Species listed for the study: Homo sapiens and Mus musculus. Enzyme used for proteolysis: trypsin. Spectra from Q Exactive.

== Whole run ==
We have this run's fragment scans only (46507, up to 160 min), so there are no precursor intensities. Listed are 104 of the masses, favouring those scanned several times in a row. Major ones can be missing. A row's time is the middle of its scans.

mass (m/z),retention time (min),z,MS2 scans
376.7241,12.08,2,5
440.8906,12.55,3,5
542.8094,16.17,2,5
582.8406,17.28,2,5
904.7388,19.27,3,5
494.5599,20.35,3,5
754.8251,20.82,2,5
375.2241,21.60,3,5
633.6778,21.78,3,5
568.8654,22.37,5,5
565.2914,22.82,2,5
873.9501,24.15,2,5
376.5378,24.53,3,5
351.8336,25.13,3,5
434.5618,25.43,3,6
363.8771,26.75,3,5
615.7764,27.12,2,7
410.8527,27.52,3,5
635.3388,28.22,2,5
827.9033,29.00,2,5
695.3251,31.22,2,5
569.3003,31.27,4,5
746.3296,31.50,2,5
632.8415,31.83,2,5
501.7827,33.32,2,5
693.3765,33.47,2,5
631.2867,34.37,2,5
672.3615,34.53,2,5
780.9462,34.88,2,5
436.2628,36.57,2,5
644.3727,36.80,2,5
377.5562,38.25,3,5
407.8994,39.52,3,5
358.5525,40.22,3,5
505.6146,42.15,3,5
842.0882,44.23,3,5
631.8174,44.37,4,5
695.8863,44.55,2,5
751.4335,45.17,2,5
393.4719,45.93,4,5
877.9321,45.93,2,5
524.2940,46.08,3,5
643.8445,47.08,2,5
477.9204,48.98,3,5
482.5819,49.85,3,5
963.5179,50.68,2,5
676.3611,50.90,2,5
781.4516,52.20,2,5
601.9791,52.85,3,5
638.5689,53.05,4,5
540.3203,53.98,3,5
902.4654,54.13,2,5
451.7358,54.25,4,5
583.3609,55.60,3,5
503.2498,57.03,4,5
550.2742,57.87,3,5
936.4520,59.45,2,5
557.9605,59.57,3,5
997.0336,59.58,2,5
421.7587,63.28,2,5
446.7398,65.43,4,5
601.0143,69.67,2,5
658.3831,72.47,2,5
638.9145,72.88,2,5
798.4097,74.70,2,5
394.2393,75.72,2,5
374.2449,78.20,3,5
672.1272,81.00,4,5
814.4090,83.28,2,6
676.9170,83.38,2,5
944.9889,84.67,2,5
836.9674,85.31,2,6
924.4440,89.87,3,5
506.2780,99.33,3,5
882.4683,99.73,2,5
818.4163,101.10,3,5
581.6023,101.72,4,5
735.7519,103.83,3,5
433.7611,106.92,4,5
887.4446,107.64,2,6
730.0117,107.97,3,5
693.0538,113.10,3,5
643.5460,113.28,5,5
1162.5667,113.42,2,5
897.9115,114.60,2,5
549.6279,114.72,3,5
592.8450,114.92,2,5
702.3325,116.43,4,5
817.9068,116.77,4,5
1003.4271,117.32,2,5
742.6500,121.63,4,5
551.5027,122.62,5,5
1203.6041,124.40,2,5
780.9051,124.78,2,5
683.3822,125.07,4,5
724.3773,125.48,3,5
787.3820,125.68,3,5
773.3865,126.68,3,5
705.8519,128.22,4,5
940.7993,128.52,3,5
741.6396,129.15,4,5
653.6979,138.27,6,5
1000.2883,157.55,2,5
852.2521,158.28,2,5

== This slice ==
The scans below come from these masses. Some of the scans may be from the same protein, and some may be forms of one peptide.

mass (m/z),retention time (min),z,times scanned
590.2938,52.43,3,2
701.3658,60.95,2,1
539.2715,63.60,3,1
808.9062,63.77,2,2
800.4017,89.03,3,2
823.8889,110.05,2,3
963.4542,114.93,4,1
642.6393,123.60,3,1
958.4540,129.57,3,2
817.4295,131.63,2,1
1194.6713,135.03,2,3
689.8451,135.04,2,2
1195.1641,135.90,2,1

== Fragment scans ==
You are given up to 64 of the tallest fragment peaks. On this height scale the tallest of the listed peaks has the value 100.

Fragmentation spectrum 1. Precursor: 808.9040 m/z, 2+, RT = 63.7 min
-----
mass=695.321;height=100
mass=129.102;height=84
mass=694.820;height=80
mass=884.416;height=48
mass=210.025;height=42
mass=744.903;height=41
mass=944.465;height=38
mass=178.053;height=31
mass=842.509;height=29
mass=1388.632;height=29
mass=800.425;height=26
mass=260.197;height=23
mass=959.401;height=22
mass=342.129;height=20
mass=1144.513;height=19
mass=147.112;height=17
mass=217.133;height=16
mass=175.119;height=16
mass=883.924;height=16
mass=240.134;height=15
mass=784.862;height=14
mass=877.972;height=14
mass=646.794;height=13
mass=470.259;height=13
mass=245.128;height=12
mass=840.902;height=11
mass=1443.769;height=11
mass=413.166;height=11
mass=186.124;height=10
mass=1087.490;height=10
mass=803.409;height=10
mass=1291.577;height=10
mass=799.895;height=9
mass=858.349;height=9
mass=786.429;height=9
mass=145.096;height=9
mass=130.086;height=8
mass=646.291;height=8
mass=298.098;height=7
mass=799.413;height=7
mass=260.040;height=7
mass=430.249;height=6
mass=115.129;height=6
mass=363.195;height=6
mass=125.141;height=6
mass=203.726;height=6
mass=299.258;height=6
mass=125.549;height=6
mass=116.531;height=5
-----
Sequence: KVPFGKTYC[Carbamidomethyl]C[Carbamidomethyl]DLK picked at isotope +1
Estimated confidence: confident, 99%
Ion assignments:
-----
mass=695.321;height=100 [y11 2+ 13C]
mass=129.102;height=84 [y1-H2O]
mass=694.820;height=80 [y11 2+]
mass=884.416;height=48 [?]
mass=210.025;height=42 [?]
mass=744.903;height=41 [?]
mass=944.465;height=38 [?]
mass=178.053;height=31 [?]
mass=842.509;height=29 [?]
mass=1388.632;height=29 [y11]
mass=800.425;height=26 [?]
mass=260.197;height=23 [y2]
mass=959.401;height=22 [y7]
mass=342.129;height=20 [?]
mass=1144.513;height=19 [y9]
mass=147.112;height=17 [y1]
mass=217.133;height=16 [?]
mass=175.119;height=16 [?]
mass=883.924;height=16 [?]
mass=240.134;height=15 [?]
mass=784.862;height=14 [?]
mass=877.972;height=14 [?]
mass=646.794;height=13 [y10 2+ 13C]
mass=470.259;height=13 [?]
mass=245.128;height=12 [?]
mass=840.902;height=11 [?]
mass=1443.769;height=11 [?]
mass=413.166;height=11 [?]
mass=186.124;height=10 [?]
mass=1087.490;height=10 [y8]
mass=803.409;height=10 [?]
mass=1291.577;height=10 [y10]
mass=799.895;height=9 [p-NH3 2+]
mass=858.349;height=9 [y6]
mass=786.429;height=9 [?]
mass=145.096;height=9 [?]
mass=130.086;height=8 [y1-NH3]
mass=646.291;height=8 [y10 2+]
mass=298.098;height=7 [?]
mass=799.413;height=7 [?]
mass=260.040;height=7 [?]
mass=430.249;height=6 [?]
mass=115.129;height=6 [?]
mass=363.195;height=6 [?]
mass=125.141;height=6 [?]
mass=203.726;height=6 [?]
mass=299.258;height=6 [?]
mass=125.549;height=6 [?]
mass=116.531;height=5 [?]
-----

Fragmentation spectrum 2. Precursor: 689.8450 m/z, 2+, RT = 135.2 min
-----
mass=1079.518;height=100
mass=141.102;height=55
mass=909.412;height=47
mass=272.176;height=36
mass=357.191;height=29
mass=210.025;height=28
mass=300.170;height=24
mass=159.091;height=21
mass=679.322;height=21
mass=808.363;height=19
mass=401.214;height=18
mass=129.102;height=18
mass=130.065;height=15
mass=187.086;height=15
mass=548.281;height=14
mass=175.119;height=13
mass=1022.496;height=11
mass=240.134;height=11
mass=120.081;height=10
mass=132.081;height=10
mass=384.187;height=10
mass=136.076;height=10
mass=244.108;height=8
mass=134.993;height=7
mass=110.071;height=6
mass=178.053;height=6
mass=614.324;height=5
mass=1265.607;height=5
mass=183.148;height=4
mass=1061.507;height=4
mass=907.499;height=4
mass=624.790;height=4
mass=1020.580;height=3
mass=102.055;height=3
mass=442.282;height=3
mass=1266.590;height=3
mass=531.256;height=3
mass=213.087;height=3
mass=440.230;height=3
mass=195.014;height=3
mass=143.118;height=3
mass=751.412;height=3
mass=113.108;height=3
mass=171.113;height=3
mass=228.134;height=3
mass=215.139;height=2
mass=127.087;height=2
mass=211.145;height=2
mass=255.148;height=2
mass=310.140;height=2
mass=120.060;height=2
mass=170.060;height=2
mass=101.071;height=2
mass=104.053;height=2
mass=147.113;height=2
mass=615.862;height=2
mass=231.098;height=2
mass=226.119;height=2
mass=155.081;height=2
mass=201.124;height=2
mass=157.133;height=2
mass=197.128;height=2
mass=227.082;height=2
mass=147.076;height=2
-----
Sequence: LWGLTEMFPER
Estimated confidence: confident, 99%
Ion assignments:
-----
mass=1079.518;height=100 [y9]
mass=141.102;height=55 [?]
mass=909.412;height=47 [y7]
mass=272.176;height=36 [a2]
mass=357.191;height=29 [b3]
mass=210.025;height=28 [?]
mass=300.170;height=24 [b2]
mass=159.091;height=21 [immonium W]
mass=679.322;height=21 [y5]
mass=808.363;height=19 [y6]
mass=401.214;height=18 [y3]
mass=129.102;height=18 [?]
mass=130.065;height=15 [?]
mass=187.086;height=15 [?]
mass=548.281;height=14 [y4]
mass=175.119;height=13 [y1]
mass=1022.496;height=11 [y8]
mass=240.134;height=11 [?]
mass=120.081;height=10 [immonium F]
mass=132.081;height=10 [?]
mass=384.187;height=10 [y3-NH3]
mass=136.076;height=10 [?]
mass=244.108;height=8 [int(WG)]
mass=134.993;height=7 [?]
mass=110.071;height=6 [?]
mass=178.053;height=6 [?]
mass=614.324;height=5 [?]
mass=1265.607;height=5 [y10]
mass=183.148;height=4 [?]
mass=1061.507;height=4 [y9-H2O]
mass=907.499;height=4 [?]
mass=624.790;height=4 [y10-NH3 2+]
mass=1020.580;height=3 [?]
mass=102.055;height=3 [immonium E]
mass=442.282;height=3 [?]
mass=1266.590;height=3 [?]
mass=531.256;height=3 [y4-NH3]
mass=213.087;height=3 [int(TE-H2O)]
mass=440.230;height=3 [?]
mass=195.014;height=3 [?]
mass=143.118;height=3 [int(GL-CO)]
mass=751.412;height=3 [?]
mass=113.108;height=3 [?]
mass=171.113;height=3 [int(GL)]
mass=228.134;height=3 [?]
mass=215.139;height=2 [int(LT)]
mass=127.087;height=2 [?]
mass=211.145;height=2 [?]
mass=255.148;height=2 [?]
mass=310.140;height=2 [?]
mass=120.060;height=2 [?]
mass=170.060;height=2 [?]
mass=101.071;height=2 [?]
mass=104.053;height=2 [immonium M]
mass=147.113;height=2 [?]
mass=615.862;height=2 [?]
mass=231.098;height=2 [int(TE)]
mass=226.119;height=2 [?]
mass=155.081;height=2 [?]
mass=201.124;height=2 [?]
mass=157.133;height=2 [?]
mass=197.128;height=2 [int(LT-H2O)]
mass=227.082;height=2 [?]
mass=147.076;height=2 [?]
-----

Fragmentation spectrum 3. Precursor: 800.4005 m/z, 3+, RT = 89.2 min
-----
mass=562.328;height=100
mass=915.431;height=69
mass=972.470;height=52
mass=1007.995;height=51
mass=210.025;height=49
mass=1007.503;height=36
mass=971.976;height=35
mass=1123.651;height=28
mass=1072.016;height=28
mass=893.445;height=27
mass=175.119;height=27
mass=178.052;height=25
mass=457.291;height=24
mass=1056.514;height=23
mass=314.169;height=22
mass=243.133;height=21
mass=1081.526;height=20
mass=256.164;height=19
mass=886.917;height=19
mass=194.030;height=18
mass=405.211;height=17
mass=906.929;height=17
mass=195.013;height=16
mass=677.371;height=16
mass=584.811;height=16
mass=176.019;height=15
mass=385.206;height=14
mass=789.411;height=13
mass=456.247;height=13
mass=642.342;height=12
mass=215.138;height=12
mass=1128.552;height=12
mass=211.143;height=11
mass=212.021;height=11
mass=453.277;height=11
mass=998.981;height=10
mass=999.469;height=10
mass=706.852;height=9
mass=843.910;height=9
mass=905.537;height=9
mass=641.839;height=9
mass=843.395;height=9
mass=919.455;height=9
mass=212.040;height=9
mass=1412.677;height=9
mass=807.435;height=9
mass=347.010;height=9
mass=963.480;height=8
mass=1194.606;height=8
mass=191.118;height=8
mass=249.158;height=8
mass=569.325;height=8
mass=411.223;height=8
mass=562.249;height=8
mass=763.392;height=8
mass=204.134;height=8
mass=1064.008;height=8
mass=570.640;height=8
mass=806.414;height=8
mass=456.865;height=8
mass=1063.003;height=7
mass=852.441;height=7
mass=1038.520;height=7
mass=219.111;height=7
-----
Sequence: no confident match

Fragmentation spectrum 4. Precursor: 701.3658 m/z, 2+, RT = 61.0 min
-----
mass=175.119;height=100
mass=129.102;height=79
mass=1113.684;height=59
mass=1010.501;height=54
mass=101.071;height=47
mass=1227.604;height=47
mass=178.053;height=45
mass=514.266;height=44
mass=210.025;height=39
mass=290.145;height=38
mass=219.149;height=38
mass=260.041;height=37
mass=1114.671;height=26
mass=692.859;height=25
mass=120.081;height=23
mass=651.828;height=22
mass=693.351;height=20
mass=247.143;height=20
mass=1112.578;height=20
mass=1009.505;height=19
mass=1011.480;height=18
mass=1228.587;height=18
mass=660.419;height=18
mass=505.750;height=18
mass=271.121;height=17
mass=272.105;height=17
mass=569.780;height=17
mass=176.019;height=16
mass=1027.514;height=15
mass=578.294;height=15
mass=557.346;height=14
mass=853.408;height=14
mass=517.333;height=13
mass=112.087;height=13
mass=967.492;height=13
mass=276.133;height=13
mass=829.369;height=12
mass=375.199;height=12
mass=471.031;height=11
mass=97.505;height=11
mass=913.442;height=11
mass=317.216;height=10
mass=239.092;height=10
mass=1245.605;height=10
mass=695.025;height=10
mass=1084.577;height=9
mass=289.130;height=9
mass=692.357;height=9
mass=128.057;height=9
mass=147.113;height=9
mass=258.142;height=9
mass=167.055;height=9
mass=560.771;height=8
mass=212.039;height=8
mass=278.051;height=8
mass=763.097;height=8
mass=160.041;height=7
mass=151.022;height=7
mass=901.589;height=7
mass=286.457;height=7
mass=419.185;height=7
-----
Sequence: VFQPQNLREDR
Estimated confidence: confident, 99%
Ion assignments:
-----
mass=175.119;height=100 [y1]
mass=129.102;height=79 [?]
mass=1113.684;height=59 [?]
mass=1010.501;height=54 [y8-NH3]
mass=101.071;height=47 [immonium Q]
mass=1227.604;height=47 [b10]
mass=178.053;height=45 [?]
mass=514.266;height=44 [y8 2+]
mass=210.025;height=39 [?]
mass=290.145;height=38 [y2]
mass=219.149;height=38 [a2]
mass=260.041;height=37 [?]
mass=1114.671;height=26 [?]
mass=692.859;height=25 [?]
mass=120.081;height=23 [immonium F]
mass=651.828;height=22 [y10 2+]
mass=693.351;height=20 [?]
mass=247.143;height=20 [b2]
mass=1112.578;height=20 [b9]
mass=1009.505;height=19 [y8-H2O]
mass=1011.480;height=18 [?]
mass=1228.587;height=18 [?]
mass=660.419;height=18 [?]
mass=505.750;height=18 [y8-NH3 2+]
mass=271.121;height=17 [?]
mass=272.105;height=17 [?]
mass=569.780;height=17 [y9-NH3 2+]
mass=176.019;height=16 [?]
mass=1027.514;height=15 [y8]
mass=578.294;height=15 [y9 2+]
mass=557.346;height=14 [?]
mass=853.408;height=14 [?]
mass=517.333;height=13 [?]
mass=112.087;height=13 [immonium R-NH3]
mass=967.492;height=13 [?]
mass=276.133;height=13 [int(FQ)]
mass=829.369;height=12 [?]
mass=375.199;height=12 [b3]
mass=471.031;height=11 [?]
mass=97.505;height=11 [?]
mass=913.442;height=11 [y7-NH3]
mass=317.216;height=10 [?]
mass=239.092;height=10 [?]
mass=1245.605;height=10 [?]
mass=695.025;height=10 [?]
mass=1084.577;height=9 [a9]
mass=289.130;height=9 [?]
mass=692.357;height=9 [p-H2O 2+]
mass=128.057;height=9 [?]
mass=147.113;height=9 [?]
mass=258.142;height=9 [?]
mass=167.055;height=9 [?]
mass=560.771;height=8 [?]
mass=212.039;height=8 [?]
mass=278.051;height=8 [?]
mass=763.097;height=8 [?]
mass=160.041;height=7 [?]
mass=151.022;height=7 [?]
mass=901.589;height=7 [?]
mass=286.457;height=7 [?]
mass=419.185;height=7 [y3]
-----

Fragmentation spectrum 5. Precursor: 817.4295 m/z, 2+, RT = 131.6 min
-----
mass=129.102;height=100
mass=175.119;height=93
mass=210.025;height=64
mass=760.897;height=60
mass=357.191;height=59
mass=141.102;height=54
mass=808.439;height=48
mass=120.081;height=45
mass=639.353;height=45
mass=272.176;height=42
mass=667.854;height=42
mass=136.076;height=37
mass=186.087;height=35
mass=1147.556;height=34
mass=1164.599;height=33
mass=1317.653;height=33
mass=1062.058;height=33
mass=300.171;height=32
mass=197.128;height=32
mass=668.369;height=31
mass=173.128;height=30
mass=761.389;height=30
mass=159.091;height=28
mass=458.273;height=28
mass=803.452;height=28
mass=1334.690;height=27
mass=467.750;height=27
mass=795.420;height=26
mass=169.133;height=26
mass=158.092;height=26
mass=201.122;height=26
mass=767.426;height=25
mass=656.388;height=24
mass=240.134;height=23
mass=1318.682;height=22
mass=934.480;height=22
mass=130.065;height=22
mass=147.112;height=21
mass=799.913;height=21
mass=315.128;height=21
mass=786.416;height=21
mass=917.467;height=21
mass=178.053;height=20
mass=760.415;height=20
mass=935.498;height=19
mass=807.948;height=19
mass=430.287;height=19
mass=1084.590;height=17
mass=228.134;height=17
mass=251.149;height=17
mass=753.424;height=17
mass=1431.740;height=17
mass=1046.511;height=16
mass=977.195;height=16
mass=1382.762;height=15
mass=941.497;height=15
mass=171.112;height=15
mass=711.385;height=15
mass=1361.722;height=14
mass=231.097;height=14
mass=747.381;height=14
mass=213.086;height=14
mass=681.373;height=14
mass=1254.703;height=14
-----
Compared with scan 2, this peptide measures about 255.17 Da heavier. Shared peaks include scan 2's b2, b3 and y1. Shifted by that mass: that scan's y3 to 656.388 (y5 here), y4 to 803.452 (y6 here), y5 to 934.480 (y7 here), y7 to 1164.599 (y9 here), y9 to 1334.690 (y11 here).
Sequence: LWGLTEMFPERVR
Estimated confidence: confident, 99%
Ion assignments:
-----
mass=129.102;height=100 [?]
mass=175.119;height=93 [y1]
mass=210.025;height=64 [?]
mass=760.897;height=60 [y12 2+]
mass=357.191;height=59 [b3]
mass=141.102;height=54 [?]
mass=808.439;height=48 [?]
mass=120.081;height=45 [immonium F]
mass=639.353;height=45 [y5-NH3]
mass=272.176;height=42 [a2]
mass=667.854;height=42 [y11 2+]
mass=136.076;height=37 [?]
mass=186.087;height=35 [?]
mass=1147.556;height=34 [y9-NH3]
mass=1164.599;height=33 [y9]
mass=1317.653;height=33 [y11-NH3]
mass=1062.058;height=33 [?]
mass=300.171;height=32 [b2]
mass=197.128;height=32 [?]
mass=668.369;height=31 [?]
mass=173.128;height=30 [?]
mass=761.389;height=30 [?]
mass=159.091;height=28 [immonium W]
mass=458.273;height=28 [?]
mass=803.452;height=28 [y6]
mass=1334.690;height=27 [y11]
mass=467.750;height=27 [y7 2+]
mass=795.420;height=26 [?]
mass=169.133;height=26 [?]
mass=158.092;height=26 [y1-NH3]
mass=201.122;height=26 [?]
mass=767.426;height=25 [?]
mass=656.388;height=24 [y5]
mass=240.134;height=23 [?]
mass=1318.682;height=22 [?]
mass=934.480;height=22 [y7]
mass=130.065;height=22 [?]
mass=147.112;height=21 [?]
mass=799.913;height=21 [?]
mass=315.128;height=21 [?]
mass=786.416;height=21 [y6-NH3]
mass=917.467;height=21 [y7-NH3]
mass=178.053;height=20 [?]
mass=760.415;height=20 [?]
mass=935.498;height=19 [?]
mass=807.948;height=19 [?]
mass=430.287;height=19 [y3]
mass=1084.590;height=17 [?]
mass=228.134;height=17 [?]
mass=251.149;height=17 [?]
mass=753.424;height=17 [?]
mass=1431.740;height=17 [?]
mass=1046.511;height=16 [y8-NH3]
mass=977.195;height=16 [?]
mass=1382.762;height=15 [?]
mass=941.497;height=15 [?]
mass=171.112;height=15 [int(GL)]
mass=711.385;height=15 [?]
mass=1361.722;height=14 [?]
mass=231.097;height=14 [int(TE)]
mass=747.381;height=14 [?]
mass=213.086;height=14 [int(TE-H2O)]
mass=681.373;height=14 [?]
mass=1254.703;height=14 [?]
-----

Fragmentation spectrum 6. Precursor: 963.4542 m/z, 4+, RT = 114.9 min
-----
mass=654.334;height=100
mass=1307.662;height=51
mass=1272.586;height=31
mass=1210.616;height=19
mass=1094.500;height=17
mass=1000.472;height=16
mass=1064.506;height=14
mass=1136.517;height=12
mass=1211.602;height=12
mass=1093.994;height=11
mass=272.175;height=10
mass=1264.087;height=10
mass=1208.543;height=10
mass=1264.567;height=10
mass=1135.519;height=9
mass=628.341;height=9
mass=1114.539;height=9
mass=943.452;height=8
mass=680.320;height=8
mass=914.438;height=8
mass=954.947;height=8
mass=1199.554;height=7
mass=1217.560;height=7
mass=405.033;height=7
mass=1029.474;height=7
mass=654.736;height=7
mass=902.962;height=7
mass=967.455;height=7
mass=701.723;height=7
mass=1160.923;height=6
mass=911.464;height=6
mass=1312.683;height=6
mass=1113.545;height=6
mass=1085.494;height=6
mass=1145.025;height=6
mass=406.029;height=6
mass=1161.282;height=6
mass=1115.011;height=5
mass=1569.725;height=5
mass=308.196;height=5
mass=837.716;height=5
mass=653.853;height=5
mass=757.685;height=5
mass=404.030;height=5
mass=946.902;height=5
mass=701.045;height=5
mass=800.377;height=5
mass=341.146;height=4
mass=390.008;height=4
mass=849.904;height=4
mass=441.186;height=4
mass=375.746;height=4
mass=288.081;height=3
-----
Sequence: WIDAQREKQDLGEEETEETQQPPLGGEEPTWPK
Estimated confidence: probable, 90%
Ion assignments:
-----
mass=654.334;height=100 [y12 2+]
mass=1307.662;height=51 [y12]
mass=1272.586;height=31 [b21 2+]
mass=1210.616;height=19 [y11]
mass=1094.500;height=17 [b18 2+ 13C]
mass=1000.472;height=16 [y9]
mass=1064.506;height=14 [?]
mass=1136.517;height=12 [?]
mass=1211.602;height=12 [?]
mass=1093.994;height=11 [b18 2+]
mass=272.175;height=10 [a2]
mass=1264.087;height=10 [?]
mass=1208.543;height=10 [b20 2+]
mass=1264.567;height=10 [?]
mass=1135.519;height=9 [b19-H2O 2+]
mass=628.341;height=9 [y5]
mass=1114.539;height=9 [?]
mass=943.452;height=8 [y8]
mass=680.320;height=8 [?]
mass=914.438;height=8 [b15 2+]
mass=954.947;height=8 [?]
mass=1199.554;height=7 [b20-H2O 2+]
mass=1217.560;height=7 [?]
mass=405.033;height=7 [?]
mass=1029.474;height=7 [b17 2+]
mass=654.736;height=7 [?]
mass=902.962;height=7 [?]
mass=967.455;height=7 [?]
mass=701.723;height=7 [?]
mass=1160.923;height=6 [?]
mass=911.464;height=6 [?]
mass=1312.683;height=6 [?]
mass=1113.545;height=6 [y10]
mass=1085.494;height=6 [b18-NH3 2+]
mass=1145.025;height=6 [?]
mass=406.029;height=6 [?]
mass=1161.282;height=6 [?]
mass=1115.011;height=5 [?]
mass=1569.725;height=5 [?]
mass=308.196;height=5 [int(PPL)]
mass=837.716;height=5 [?]
mass=653.853;height=5 [?]
mass=757.685;height=5 [?]
mass=404.030;height=5 [?]
mass=946.902;height=5 [?]
mass=701.045;height=5 [?]
mass=800.377;height=5 [?]
mass=341.146;height=4 [?]
mass=390.008;height=4 [?]
mass=849.904;height=4 [b14 2+]
mass=441.186;height=4 [?]
mass=375.746;height=4 [?]
mass=288.081;height=3 [?]
-----

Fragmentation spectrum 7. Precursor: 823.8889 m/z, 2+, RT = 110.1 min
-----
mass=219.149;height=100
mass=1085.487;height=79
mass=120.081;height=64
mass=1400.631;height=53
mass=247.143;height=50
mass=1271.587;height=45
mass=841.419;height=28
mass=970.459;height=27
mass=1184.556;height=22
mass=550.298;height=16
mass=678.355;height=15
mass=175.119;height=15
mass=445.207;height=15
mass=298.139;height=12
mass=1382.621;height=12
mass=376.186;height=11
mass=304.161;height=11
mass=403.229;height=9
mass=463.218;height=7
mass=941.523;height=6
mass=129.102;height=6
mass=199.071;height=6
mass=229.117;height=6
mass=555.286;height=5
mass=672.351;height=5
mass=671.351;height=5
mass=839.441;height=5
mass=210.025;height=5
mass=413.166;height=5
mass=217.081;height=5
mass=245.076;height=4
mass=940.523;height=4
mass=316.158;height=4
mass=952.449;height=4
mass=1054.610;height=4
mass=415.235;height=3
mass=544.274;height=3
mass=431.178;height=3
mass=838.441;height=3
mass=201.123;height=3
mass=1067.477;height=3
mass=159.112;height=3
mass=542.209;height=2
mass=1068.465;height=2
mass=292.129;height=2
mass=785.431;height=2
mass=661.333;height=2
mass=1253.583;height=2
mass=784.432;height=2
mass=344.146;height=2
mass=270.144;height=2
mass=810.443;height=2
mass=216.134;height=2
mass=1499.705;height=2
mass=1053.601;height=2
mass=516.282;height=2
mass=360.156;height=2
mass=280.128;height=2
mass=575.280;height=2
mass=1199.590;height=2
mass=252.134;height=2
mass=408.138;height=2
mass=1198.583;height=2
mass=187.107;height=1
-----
Sequence: FVESVDEYQFVER
Estimated confidence: confident, 99%
Ion assignments:
-----
mass=219.149;height=100 [a2]
mass=1085.487;height=79 [y8]
mass=120.081;height=64 [immonium F]
mass=1400.631;height=53 [y11]
mass=247.143;height=50 [b2]
mass=1271.587;height=45 [y10]
mass=841.419;height=28 [y6]
mass=970.459;height=27 [y7]
mass=1184.556;height=22 [y9]
mass=550.298;height=16 [y4]
mass=678.355;height=15 [y5]
mass=175.119;height=15 [y1]
mass=445.207;height=15 [b4-H2O]
mass=298.139;height=12 [?]
mass=1382.621;height=12 [y11-H2O]
mass=376.186;height=11 [b3]
mass=304.161;height=11 [y2]
mass=403.229;height=9 [y3]
mass=463.218;height=7 [b4]
mass=941.523;height=6 [?]
mass=129.102;height=6 [?]
mass=199.071;height=6 [int(ES-H2O)]
mass=229.117;height=6 [int(VE)]
mass=555.286;height=5 [?]
mass=672.351;height=5 [?]
mass=671.351;height=5 [?]
mass=839.441;height=5 [?]
mass=210.025;height=5 [?]
mass=413.166;height=5 [?]
mass=217.081;height=5 [int(ES)]
mass=245.076;height=4 [int(DE)]
mass=940.523;height=4 [?]
mass=316.158;height=4 [?]
mass=952.449;height=4 [y7-H2O]
mass=1054.610;height=4 [?]
mass=415.235;height=3 [?]
mass=544.274;height=3 [b5-H2O]
mass=431.178;height=3 [int(ESVD)]
mass=838.441;height=3 [?]
mass=201.123;height=3 [int(VE-CO)]
mass=1067.477;height=3 [y8-H2O]
mass=159.112;height=3 [int(SV-CO)]
mass=542.209;height=2 [?]
mass=1068.465;height=2 [y8-NH3]
mass=292.129;height=2 [int(YQ)]
mass=785.431;height=2 [?]
mass=661.333;height=2 [y5-NH3]
mass=1253.583;height=2 [y10-H2O]
mass=784.432;height=2 [?]
mass=344.146;height=2 [int(VDE)]
mass=270.144;height=2 [?]
mass=810.443;height=2 [?]
mass=216.134;height=2 [?]
mass=1499.705;height=2 [y12]
mass=1053.601;height=2 [?]
mass=516.282;height=2 [?]
mass=360.156;height=2 [?]
mass=280.128;height=2 [?]
mass=575.280;height=2 [?]
mass=1199.590;height=2 [?]
mass=252.134;height=2 [?]
mass=408.138;height=2 [int(DEY)]
mass=1198.583;height=2 [?]
mass=187.107;height=1 [int(SV)]
-----
Likely co-fragmented peptide: SRPVDPSVPFDSKLGVIPNVEGR (3+, m/z 822.44): b5 555.286, y7 784.432, b8 838.441, y9 940.523, y10 1053.601

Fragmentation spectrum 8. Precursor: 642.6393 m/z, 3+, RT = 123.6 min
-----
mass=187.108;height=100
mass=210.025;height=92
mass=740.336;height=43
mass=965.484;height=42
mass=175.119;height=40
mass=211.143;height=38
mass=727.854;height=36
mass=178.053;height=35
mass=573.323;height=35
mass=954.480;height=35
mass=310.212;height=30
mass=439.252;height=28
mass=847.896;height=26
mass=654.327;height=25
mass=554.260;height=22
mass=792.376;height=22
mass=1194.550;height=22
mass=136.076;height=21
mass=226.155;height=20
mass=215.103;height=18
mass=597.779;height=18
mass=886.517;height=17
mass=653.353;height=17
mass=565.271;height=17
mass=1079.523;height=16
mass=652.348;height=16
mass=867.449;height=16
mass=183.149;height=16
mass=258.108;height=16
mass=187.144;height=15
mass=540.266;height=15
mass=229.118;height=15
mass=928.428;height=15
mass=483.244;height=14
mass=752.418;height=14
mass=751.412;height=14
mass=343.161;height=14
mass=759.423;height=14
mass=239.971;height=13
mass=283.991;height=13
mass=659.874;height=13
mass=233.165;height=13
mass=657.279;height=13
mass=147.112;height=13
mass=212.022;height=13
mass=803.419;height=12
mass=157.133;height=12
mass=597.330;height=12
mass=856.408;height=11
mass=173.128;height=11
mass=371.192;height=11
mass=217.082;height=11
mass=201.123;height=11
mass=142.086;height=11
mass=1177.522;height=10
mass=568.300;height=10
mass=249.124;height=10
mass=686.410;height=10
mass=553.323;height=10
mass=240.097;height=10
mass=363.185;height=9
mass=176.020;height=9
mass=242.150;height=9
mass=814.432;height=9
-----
Sequence: DVQEFIDNPKWYTDR
Estimated confidence: confident, 99%
Ion assignments:
-----
mass=187.108;height=100 [a2]
mass=210.025;height=92 [?]
mass=740.336;height=43 [y5]
mass=965.484;height=42 [y7]
mass=175.119;height=40 [y1]
mass=211.143;height=38 [?]
mass=727.854;height=36 [y11 2+]
mass=178.053;height=35 [?]
mass=573.323;height=35 [?]
mass=954.480;height=35 [?]
mass=310.212;height=30 [?]
mass=439.252;height=28 [?]
mass=847.896;height=26 [y13-NH3 2+]
mass=654.327;height=25 [y10 2+]
mass=554.260;height=22 [y4]
mass=792.376;height=22 [y12 2+]
mass=1194.550;height=22 [y9]
mass=136.076;height=21 [immonium Y]
mass=226.155;height=20 [?]
mass=215.103;height=18 [b2]
mass=597.779;height=18 [y9 2+]
mass=886.517;height=17 [?]
mass=653.353;height=17 [?]
mass=565.271;height=17 [?]
mass=1079.523;height=16 [y8]
mass=652.348;height=16 [?]
mass=867.449;height=16 [?]
mass=183.149;height=16 [?]
mass=258.108;height=16 [?]
mass=187.144;height=15 [?]
mass=540.266;height=15 [y8 2+]
mass=229.118;height=15 [?]
mass=928.428;height=15 [?]
mass=483.244;height=14 [y7 2+]
mass=752.418;height=14 [?]
mass=751.412;height=14 [?]
mass=343.161;height=14 [b3]
mass=759.423;height=14 [?]
mass=239.971;height=13 [?]
mass=283.991;height=13 [?]
mass=659.874;height=13 [?]
mass=233.165;height=13 [?]
mass=657.279;height=13 [?]
mass=147.112;height=13 [?]
mass=212.022;height=13 [?]
mass=803.419;height=12 [?]
mass=157.133;height=12 [?]
mass=597.330;height=12 [?]
mass=856.408;height=11 [y13 2+]
mass=173.128;height=11 [?]
mass=371.192;height=11 [?]
mass=217.082;height=11 [?]
mass=201.123;height=11 [?]
mass=142.086;height=11 [?]
mass=1177.522;height=10 [y9-NH3]
mass=568.300;height=10 [?]
mass=249.124;height=10 [?]
mass=686.410;height=10 [?]
mass=553.323;height=10 [?]
mass=240.097;height=10 [?]
mass=363.185;height=9 [?]
mass=176.020;height=9 [?]
mass=242.150;height=9 [?]
mass=814.432;height=9 [?]
-----

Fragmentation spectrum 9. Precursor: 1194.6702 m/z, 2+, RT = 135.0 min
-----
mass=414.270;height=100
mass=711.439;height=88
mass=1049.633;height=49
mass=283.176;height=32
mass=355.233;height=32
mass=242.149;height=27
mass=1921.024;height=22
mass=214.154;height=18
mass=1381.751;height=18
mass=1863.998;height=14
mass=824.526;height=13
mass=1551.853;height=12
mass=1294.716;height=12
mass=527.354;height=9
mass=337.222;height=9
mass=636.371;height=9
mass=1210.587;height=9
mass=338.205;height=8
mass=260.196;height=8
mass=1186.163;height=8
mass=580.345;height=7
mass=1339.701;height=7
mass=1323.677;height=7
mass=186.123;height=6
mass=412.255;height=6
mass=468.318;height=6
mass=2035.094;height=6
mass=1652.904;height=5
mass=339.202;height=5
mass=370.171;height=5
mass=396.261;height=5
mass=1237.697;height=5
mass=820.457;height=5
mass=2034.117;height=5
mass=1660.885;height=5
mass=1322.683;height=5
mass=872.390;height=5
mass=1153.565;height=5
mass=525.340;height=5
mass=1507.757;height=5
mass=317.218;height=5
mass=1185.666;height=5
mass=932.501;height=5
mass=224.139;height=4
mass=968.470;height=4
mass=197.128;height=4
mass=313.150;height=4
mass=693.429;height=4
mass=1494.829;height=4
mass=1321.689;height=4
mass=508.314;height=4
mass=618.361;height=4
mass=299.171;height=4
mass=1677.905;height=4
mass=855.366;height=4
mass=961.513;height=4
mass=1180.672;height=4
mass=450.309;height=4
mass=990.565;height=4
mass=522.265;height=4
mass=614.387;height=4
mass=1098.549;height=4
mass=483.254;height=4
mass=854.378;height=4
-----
Sequence: QILLGPNTGLSGGMPGALPSLPGKI
Estimated confidence: confident, 99%
Ion assignments:
-----
mass=414.270;height=100 [y4]
mass=711.439;height=88 [y7]
mass=1049.633;height=49 [y11]
mass=283.176;height=32 [int(PGK)]
mass=355.233;height=32 [b3]
mass=242.149;height=27 [b2]
mass=1921.024;height=22 [y21]
mass=214.154;height=18 [a2]
mass=1381.751;height=18 [y15]
mass=1863.998;height=14 [y20]
mass=824.526;height=13 [y8]
mass=1551.853;height=12 [y17]
mass=1294.716;height=12 [y14]
mass=527.354;height=9 [y5]
mass=337.222;height=9 [b3-H2O]
mass=636.371;height=9 [?]
mass=1210.587;height=9 [?]
mass=338.205;height=8 [b3-NH3]
mass=260.196;height=8 [y2]
mass=1186.163;height=8 [p-NH3 2+]
mass=580.345;height=7 [int(PSLPGK)]
mass=1339.701;height=7 [b14]
mass=1323.677;height=7 [b14-NH3 13C]
mass=186.123;height=6 [int(GK)]
mass=412.255;height=6 [?]
mass=468.318;height=6 [b4]
mass=2035.094;height=6 [?]
mass=1652.904;height=5 [y18]
mass=339.202;height=5 [int(PGAL)]
mass=370.171;height=5 [int(GPNT)]
mass=396.261;height=5 [y4-H2O]
mass=1237.697;height=5 [y13]
mass=820.457;height=5 [b8-NH3]
mass=2034.117;height=5 [y22]
mass=1660.885;height=5 [?]
mass=1322.683;height=5 [b14-NH3]
mass=872.390;height=5 [?]
mass=1153.565;height=5 [?]
mass=525.340;height=5 [b5]
mass=1507.757;height=5 [?]
mass=317.218;height=5 [y3]
mass=1185.666;height=5 [p-H2O 2+]
mass=932.501;height=5 [y20 2+]
mass=224.139;height=4 [b2-H2O]
mass=968.470;height=4 [?]
mass=197.128;height=4 [?]
mass=313.150;height=4 [int(PNT)]
mass=693.429;height=4 [y7-H2O]
mass=1494.829;height=4 [y16]
mass=1321.689;height=4 [b14-H2O]
mass=508.314;height=4 [b5-NH3]
mass=618.361;height=4 [?]
mass=299.171;height=4 [?]
mass=1677.905;height=4 [b18]
mass=855.366;height=4 [?]
mass=961.513;height=4 [?]
mass=1180.672;height=4 [y12]
mass=450.309;height=4 [b4-H2O]
mass=990.565;height=4 [b10-NH3]
mass=522.265;height=4 [?]
mass=614.387;height=4 [y6]
mass=1098.549;height=4 [?]
mass=483.254;height=4 [int(PNTGL)]
mass=854.378;height=4 [?]
-----

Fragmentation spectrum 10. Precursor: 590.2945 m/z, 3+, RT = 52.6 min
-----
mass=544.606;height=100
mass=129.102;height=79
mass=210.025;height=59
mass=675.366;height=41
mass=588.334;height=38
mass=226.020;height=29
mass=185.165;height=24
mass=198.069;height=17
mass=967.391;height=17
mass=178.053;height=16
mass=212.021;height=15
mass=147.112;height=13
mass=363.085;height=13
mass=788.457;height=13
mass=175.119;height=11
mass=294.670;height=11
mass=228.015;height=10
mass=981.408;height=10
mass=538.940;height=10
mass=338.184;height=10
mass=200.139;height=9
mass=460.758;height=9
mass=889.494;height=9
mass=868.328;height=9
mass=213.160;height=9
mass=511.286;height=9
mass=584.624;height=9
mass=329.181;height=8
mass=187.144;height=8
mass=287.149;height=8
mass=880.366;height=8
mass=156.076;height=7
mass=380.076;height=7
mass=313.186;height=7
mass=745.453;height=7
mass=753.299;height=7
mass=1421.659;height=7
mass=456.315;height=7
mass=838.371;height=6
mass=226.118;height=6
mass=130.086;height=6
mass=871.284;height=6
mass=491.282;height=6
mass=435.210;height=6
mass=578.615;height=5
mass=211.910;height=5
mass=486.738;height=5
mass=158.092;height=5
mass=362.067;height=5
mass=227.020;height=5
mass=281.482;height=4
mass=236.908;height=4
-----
Sequence: AKESDFSDTLSPSKEK
Estimated confidence: confident, 99%
Ion assignments:
-----
mass=544.606;height=100 [?]
mass=129.102;height=79 [y1-H2O]
mass=210.025;height=59 [?]
mass=675.366;height=41 [y6]
mass=588.334;height=38 [y5]
mass=226.020;height=29 [?]
mass=185.165;height=24 [?]
mass=198.069;height=17 [?]
mass=967.391;height=17 [?]
mass=178.053;height=16 [?]
mass=212.021;height=15 [?]
mass=147.112;height=13 [y1]
mass=363.085;height=13 [?]
mass=788.457;height=13 [y7]
mass=175.119;height=11 [?]
mass=294.670;height=11 [y5 2+]
mass=228.015;height=10 [?]
mass=981.408;height=10 [b9]
mass=538.940;height=10 [?]
mass=338.184;height=10 [y6 2+]
mass=200.139;height=9 [b2]
mass=460.758;height=9 [?]
mass=889.494;height=9 [y8]
mass=868.328;height=9 [?]
mass=213.160;height=9 [?]
mass=511.286;height=9 [?]
mass=584.624;height=9 [?]
mass=329.181;height=8 [b3]
mass=187.144;height=8 [?]
mass=287.149;height=8 [?]
mass=880.366;height=8 [b8]
mass=156.076;height=7 [?]
mass=380.076;height=7 [?]
mass=313.186;height=7 [int(PSK)]
mass=745.453;height=7 [?]
mass=753.299;height=7 [?]
mass=1421.659;height=7 [?]
mass=456.315;height=7 [?]
mass=838.371;height=6 [?]
mass=226.118;height=6 [?]
mass=130.086;height=6 [y1-NH3]
mass=871.284;height=6 [?]
mass=491.282;height=6 [y4]
mass=435.210;height=6 [?]
mass=578.615;height=5 [?]
mass=211.910;height=5 [?]
mass=486.738;height=5 [?]
mass=158.092;height=5 [?]
mass=362.067;height=5 [?]
mass=227.020;height=5 [?]
mass=281.482;height=4 [?]
mass=236.908;height=4 [?]
-----

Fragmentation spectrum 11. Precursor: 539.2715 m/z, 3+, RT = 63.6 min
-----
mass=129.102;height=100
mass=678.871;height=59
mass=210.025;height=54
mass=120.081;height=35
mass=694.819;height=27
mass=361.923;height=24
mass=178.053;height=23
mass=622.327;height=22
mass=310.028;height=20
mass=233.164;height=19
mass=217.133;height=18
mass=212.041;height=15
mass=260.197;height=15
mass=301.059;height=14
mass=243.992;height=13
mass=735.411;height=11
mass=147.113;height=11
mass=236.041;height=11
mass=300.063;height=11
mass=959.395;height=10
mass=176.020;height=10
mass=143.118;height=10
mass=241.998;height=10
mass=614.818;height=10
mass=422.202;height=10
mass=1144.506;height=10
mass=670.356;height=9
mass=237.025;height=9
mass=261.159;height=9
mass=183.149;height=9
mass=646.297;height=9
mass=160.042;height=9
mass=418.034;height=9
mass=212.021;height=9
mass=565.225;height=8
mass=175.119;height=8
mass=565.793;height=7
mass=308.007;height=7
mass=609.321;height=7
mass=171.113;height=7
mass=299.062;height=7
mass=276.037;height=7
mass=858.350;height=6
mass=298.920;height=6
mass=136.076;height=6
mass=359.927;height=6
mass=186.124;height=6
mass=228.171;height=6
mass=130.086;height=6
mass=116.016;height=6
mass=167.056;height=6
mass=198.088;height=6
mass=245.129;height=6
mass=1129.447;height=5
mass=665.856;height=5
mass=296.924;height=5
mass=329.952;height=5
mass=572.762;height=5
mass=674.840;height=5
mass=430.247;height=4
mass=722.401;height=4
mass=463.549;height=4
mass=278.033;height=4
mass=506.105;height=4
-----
Sequence: KVPFGKTYC[Carbamidomethyl]C[Carbamidomethyl]DLK
Estimated confidence: confident, 99%
Ion assignments:
-----
mass=129.102;height=100 [y1-H2O]
mass=678.871;height=59 [?]
mass=210.025;height=54 [?]
mass=120.081;height=35 [immonium F]
mass=694.819;height=27 [y11 2+]
mass=361.923;height=24 [?]
mass=178.053;height=23 [?]
mass=622.327;height=22 [?]
mass=310.028;height=20 [?]
mass=233.164;height=19 [?]
mass=217.133;height=18 [?]
mass=212.041;height=15 [?]
mass=260.197;height=15 [y2]
mass=301.059;height=14 [?]
mass=243.992;height=13 [?]
mass=735.411;height=11 [?]
mass=147.113;height=11 [y1]
mass=236.041;height=11 [?]
mass=300.063;height=11 [?]
mass=959.395;height=10 [y7]
mass=176.020;height=10 [?]
mass=143.118;height=10 [?]
mass=241.998;height=10 [?]
mass=614.818;height=10 [?]
mass=422.202;height=10 [?]
mass=1144.506;height=10 [y9]
mass=670.356;height=9 [?]
mass=237.025;height=9 [?]
mass=261.159;height=9 [?]
mass=183.149;height=9 [?]
mass=646.297;height=9 [y10 2+]
mass=160.042;height=9 [?]
mass=418.034;height=9 [?]
mass=212.021;height=9 [?]
mass=565.225;height=8 [?]
mass=175.119;height=8 [?]
mass=565.793;height=7 [?]
mass=308.007;height=7 [?]
mass=609.321;height=7 [?]
mass=171.113;height=7 [?]
mass=299.062;height=7 [?]
mass=276.037;height=7 [?]
mass=858.350;height=6 [y6]
mass=298.920;height=6 [?]
mass=136.076;height=6 [immonium Y]
mass=359.927;height=6 [?]
mass=186.124;height=6 [?]
mass=228.171;height=6 [b2]
mass=130.086;height=6 [y1-NH3]
mass=116.016;height=6 [?]
mass=167.056;height=6 [?]
mass=198.088;height=6 [?]
mass=245.129;height=6 [?]
mass=1129.447;height=5 [?]
mass=665.856;height=5 [?]
mass=296.924;height=5 [?]
mass=329.952;height=5 [?]
mass=572.762;height=5 [y9 2+]
mass=674.840;height=5 [?]
mass=430.247;height=4 [?]
mass=722.401;height=4 [?]
mass=463.549;height=4 [y11 3+]
mass=278.033;height=4 [?]
mass=506.105;height=4 [?]
-----

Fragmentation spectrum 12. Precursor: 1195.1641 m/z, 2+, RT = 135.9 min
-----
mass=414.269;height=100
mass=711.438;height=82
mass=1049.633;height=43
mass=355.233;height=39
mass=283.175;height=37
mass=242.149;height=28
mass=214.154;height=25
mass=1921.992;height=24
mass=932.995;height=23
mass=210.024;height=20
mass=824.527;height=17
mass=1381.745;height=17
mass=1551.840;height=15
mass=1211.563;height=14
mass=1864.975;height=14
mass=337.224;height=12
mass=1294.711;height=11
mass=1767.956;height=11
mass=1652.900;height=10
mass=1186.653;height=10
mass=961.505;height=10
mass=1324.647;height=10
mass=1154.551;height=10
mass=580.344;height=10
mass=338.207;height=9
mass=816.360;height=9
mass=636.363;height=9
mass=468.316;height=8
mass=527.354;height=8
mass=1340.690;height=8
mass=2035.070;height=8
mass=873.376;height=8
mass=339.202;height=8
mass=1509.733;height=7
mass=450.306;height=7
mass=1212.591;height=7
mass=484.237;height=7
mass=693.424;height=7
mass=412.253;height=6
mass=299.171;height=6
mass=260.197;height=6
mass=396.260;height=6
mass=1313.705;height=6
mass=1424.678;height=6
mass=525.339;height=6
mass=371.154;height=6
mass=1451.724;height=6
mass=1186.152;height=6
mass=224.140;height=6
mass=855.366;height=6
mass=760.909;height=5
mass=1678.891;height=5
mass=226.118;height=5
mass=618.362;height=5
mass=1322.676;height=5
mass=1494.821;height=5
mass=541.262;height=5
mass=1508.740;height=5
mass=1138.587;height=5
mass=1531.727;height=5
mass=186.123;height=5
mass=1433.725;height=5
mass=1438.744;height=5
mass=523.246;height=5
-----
Compared with scan 9, the neutral mass is about 0.99 Da heavier. Shared peaks include that scan's y7, y8, y11, y14, y15, y16, y17 and y18. Shifted by that mass, divided by the ion's charge: scan 9's b14 to 1340.690, b18 to 1678.891, y20 to 1864.975, y20 2+ to 932.995, y21 to 1921.992.
Sequence: QILLGPN[Deamidated]TGLSGGMPGALPSLPGKI
Estimated confidence: confident, 98%
Ion assignments:
-----
mass=414.269;height=100 [y4]
mass=711.438;height=82 [y7]
mass=1049.633;height=43 [y11]
mass=355.233;height=39 [b3]
mass=283.175;height=37 [int(PGK)]
mass=242.149;height=28 [b2]
mass=214.154;height=25 [a2]
mass=1921.992;height=24 [y21]
mass=932.995;height=23 [y20 2+]
mass=210.024;height=20 [?]
mass=824.527;height=17 [y8]
mass=1381.745;height=17 [y15]
mass=1551.840;height=15 [y17]
mass=1211.563;height=14 [?]
mass=1864.975;height=14 [y20]
mass=337.224;height=12 [b3-H2O]
mass=1294.711;height=11 [y14]
mass=1767.956;height=11 [?]
mass=1652.900;height=10 [y18]
mass=1186.653;height=10 [p-NH3 2+]
mass=961.505;height=10 [y21 2+]
mass=1324.647;height=10 [?]
mass=1154.551;height=10 [?]
mass=580.344;height=10 [int(PSLPGK)]
mass=338.207;height=9 [b3-NH3]
mass=816.360;height=9 [?]
mass=636.363;height=9 [?]
mass=468.316;height=8 [b4]
mass=527.354;height=8 [y5]
mass=1340.690;height=8 [b14]
mass=2035.070;height=8 [y22]
mass=873.376;height=8 [?]
mass=339.202;height=8 [int(PGAL)]
mass=1509.733;height=7 [?]
mass=450.306;height=7 [b4-H2O]
mass=1212.591;height=7 [?]
mass=484.237;height=7 [int(PN[Deamidated]TGL)]
mass=693.424;height=7 [y7-H2O]
mass=412.253;height=6 [?]
mass=299.171;height=6 [?]
mass=260.197;height=6 [y2]
mass=396.260;height=6 [y4-H2O]
mass=1313.705;height=6 [?]
mass=1424.678;height=6 [?]
mass=525.339;height=6 [b5]
mass=371.154;height=6 [int(GPN[Deamidated]T)]
mass=1451.724;height=6 [?]
mass=1186.152;height=6 [p-H2O 2+]
mass=224.140;height=6 [b2-H2O]
mass=855.366;height=6 [?]
mass=760.909;height=5 [?]
mass=1678.891;height=5 [b18]
mass=226.118;height=5 [int(PGA)]
mass=618.362;height=5 [?]
mass=1322.676;height=5 [b14-H2O]
mass=1494.821;height=5 [y16]
mass=541.262;height=5 [?]
mass=1508.740;height=5 [?]
mass=1138.587;height=5 [?]
mass=1531.727;height=5 [?]
mass=186.123;height=5 [int(GK)]
mass=1433.725;height=5 [?]
mass=1438.744;height=5 [?]
mass=523.246;height=5 [?]
-----

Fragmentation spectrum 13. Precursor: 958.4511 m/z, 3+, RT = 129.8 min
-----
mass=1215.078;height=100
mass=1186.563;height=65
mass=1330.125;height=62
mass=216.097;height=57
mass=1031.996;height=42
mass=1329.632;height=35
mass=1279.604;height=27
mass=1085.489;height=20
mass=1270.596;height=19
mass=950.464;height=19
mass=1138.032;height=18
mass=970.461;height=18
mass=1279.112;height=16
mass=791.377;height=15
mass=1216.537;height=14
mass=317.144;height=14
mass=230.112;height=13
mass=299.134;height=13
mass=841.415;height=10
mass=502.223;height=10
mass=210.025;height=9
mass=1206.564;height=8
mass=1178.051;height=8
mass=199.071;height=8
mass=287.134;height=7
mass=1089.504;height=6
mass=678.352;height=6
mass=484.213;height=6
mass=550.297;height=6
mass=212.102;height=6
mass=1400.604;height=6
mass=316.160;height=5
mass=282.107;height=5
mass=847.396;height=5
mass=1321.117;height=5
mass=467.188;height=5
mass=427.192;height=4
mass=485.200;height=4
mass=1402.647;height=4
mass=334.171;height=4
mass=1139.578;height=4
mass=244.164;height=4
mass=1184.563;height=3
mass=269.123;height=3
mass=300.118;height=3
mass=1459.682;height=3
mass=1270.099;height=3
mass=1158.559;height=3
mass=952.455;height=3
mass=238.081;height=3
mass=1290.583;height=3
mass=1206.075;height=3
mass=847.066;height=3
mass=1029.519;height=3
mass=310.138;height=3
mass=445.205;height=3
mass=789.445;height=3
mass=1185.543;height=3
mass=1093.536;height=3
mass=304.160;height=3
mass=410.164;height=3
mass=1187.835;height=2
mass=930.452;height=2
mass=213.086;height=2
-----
Relative to scan 7, the neutral mass is about 1226.57 Da heavier. The peaks in common include that scan's y2, y4, y5, y6, y7, y8 and y9.
Sequence: SQTQGPPDYPRFVESVDEYQFVER
Estimated confidence: confident, 99%
Ion assignments:
-----
mass=1215.078;height=100 [y20 2+]
mass=1186.563;height=65 [y19 2+]
mass=1330.125;height=62 [y22 2+ 13C]
mass=216.097;height=57 [b2]
mass=1031.996;height=42 [y16 2+]
mass=1329.632;height=35 [y22 2+]
mass=1279.604;height=27 [y21 2+ 13C]
mass=1085.489;height=20 [y8]
mass=1270.596;height=19 [y21-NH3 2+]
mass=950.464;height=19 [y15 2+]
mass=1138.032;height=18 [y18 2+]
mass=970.461;height=18 [y7]
mass=1279.112;height=16 [y21 2+]
mass=791.377;height=15 [?]
mass=1216.537;height=14 [?]
mass=317.144;height=14 [b3]
mass=230.112;height=13 [int(QT)]
mass=299.134;height=13 [b3-H2O]
mass=841.415;height=10 [y6]
mass=502.223;height=10 [b5]
mass=210.025;height=9 [?]
mass=1206.564;height=8 [y20-NH3 2+]
mass=1178.051;height=8 [y19-NH3 2+]
mass=199.071;height=8 [b2-NH3]
mass=287.134;height=7 [y2-NH3]
mass=1089.504;height=6 [y17 2+]
mass=678.352;height=6 [y5]
mass=484.213;height=6 [b5-H2O]
mass=550.297;height=6 [y4]
mass=212.102;height=6 [int(QT-H2O)]
mass=1400.604;height=6 [?]
mass=316.160;height=5 [?]
mass=282.107;height=5 [?]
mass=847.396;height=5 [?]
mass=1321.117;height=5 [y22-NH3 2+]
mass=467.188;height=5 [?]
mass=427.192;height=4 [b4-H2O]
mass=485.200;height=4 [b5-NH3]
mass=1402.647;height=4 [?]
mass=334.171;height=4 [?]
mass=1139.578;height=4 [?]
mass=244.164;height=4 [?]
mass=1184.563;height=3 [y9]
mass=269.123;height=3 [?]
mass=300.118;height=3 [b3-NH3]
mass=1459.682;height=3 [?]
mass=1270.099;height=3 [y21-H2O 2+]
mass=1158.559;height=3 [?]
mass=952.455;height=3 [b17 2+]
mass=238.081;height=3 [?]
mass=1290.583;height=3 [?]
mass=1206.075;height=3 [y20-H2O 2+]
mass=847.066;height=3 [?]
mass=1029.519;height=3 [?]
mass=310.138;height=3 [int(PPD)]
mass=445.205;height=3 [b4]
mass=789.445;height=3 [?]
mass=1185.543;height=3 [?]
mass=1093.536;height=3 [?]
mass=304.160;height=3 [y2]
mass=410.164;height=3 [?]
mass=1187.835;height=2 [?]
mass=930.452;height=2 [?]
mass=213.086;height=2 [int(PD)]
-----

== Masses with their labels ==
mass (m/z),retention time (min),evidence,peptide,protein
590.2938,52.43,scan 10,AKESDFSDTLSPSKEK,SLMAP
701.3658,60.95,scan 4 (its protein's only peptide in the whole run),VFQPQNLREDR,PARS2 (rests on one peptide)
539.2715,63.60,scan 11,KVPFGKTYC[Carbamidomethyl]C[Carbamidomethyl]DLK,MTCH2
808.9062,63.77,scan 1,KVPFGKTYC[Carbamidomethyl]C[Carbamidomethyl]DLK picked at isotope +1,MTCH2
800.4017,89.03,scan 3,unlabelled,-
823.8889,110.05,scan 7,FVESVDEYQFVER,MRPL49
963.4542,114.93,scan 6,WIDAQREKQDLGEEETEETQQPPLGGEEPTWPK,SPG7
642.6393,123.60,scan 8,DVQEFIDNPKWYTDR,BCS1L
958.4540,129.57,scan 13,SQTQGPPDYPRFVESVDEYQFVER,MRPL49
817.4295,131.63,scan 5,LWGLTEMFPERVR,TOMM22
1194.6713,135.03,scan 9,QILLGPNTGLSGGMPGALPSLPGKI,TOMM22
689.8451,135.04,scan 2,LWGLTEMFPER,TOMM22
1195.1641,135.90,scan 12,QILLGPN[Deamidated]TGLSGGMPGALPSLPGKI,TOMM22

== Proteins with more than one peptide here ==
- Scans 2, 5, 9 and 12: 3 peptides of Mitochondrial import receptor subunit TOM22 homolog (TOMM22, Q9NS69). These scans cover residues 48-60 and 118-142 of its 142 residues.
- Scans 7 and 13: 2 peptides of Large ribosomal subunit protein mL49 (MRPL49, Q13405). These scans cover residues 27-50 of its 166 residues.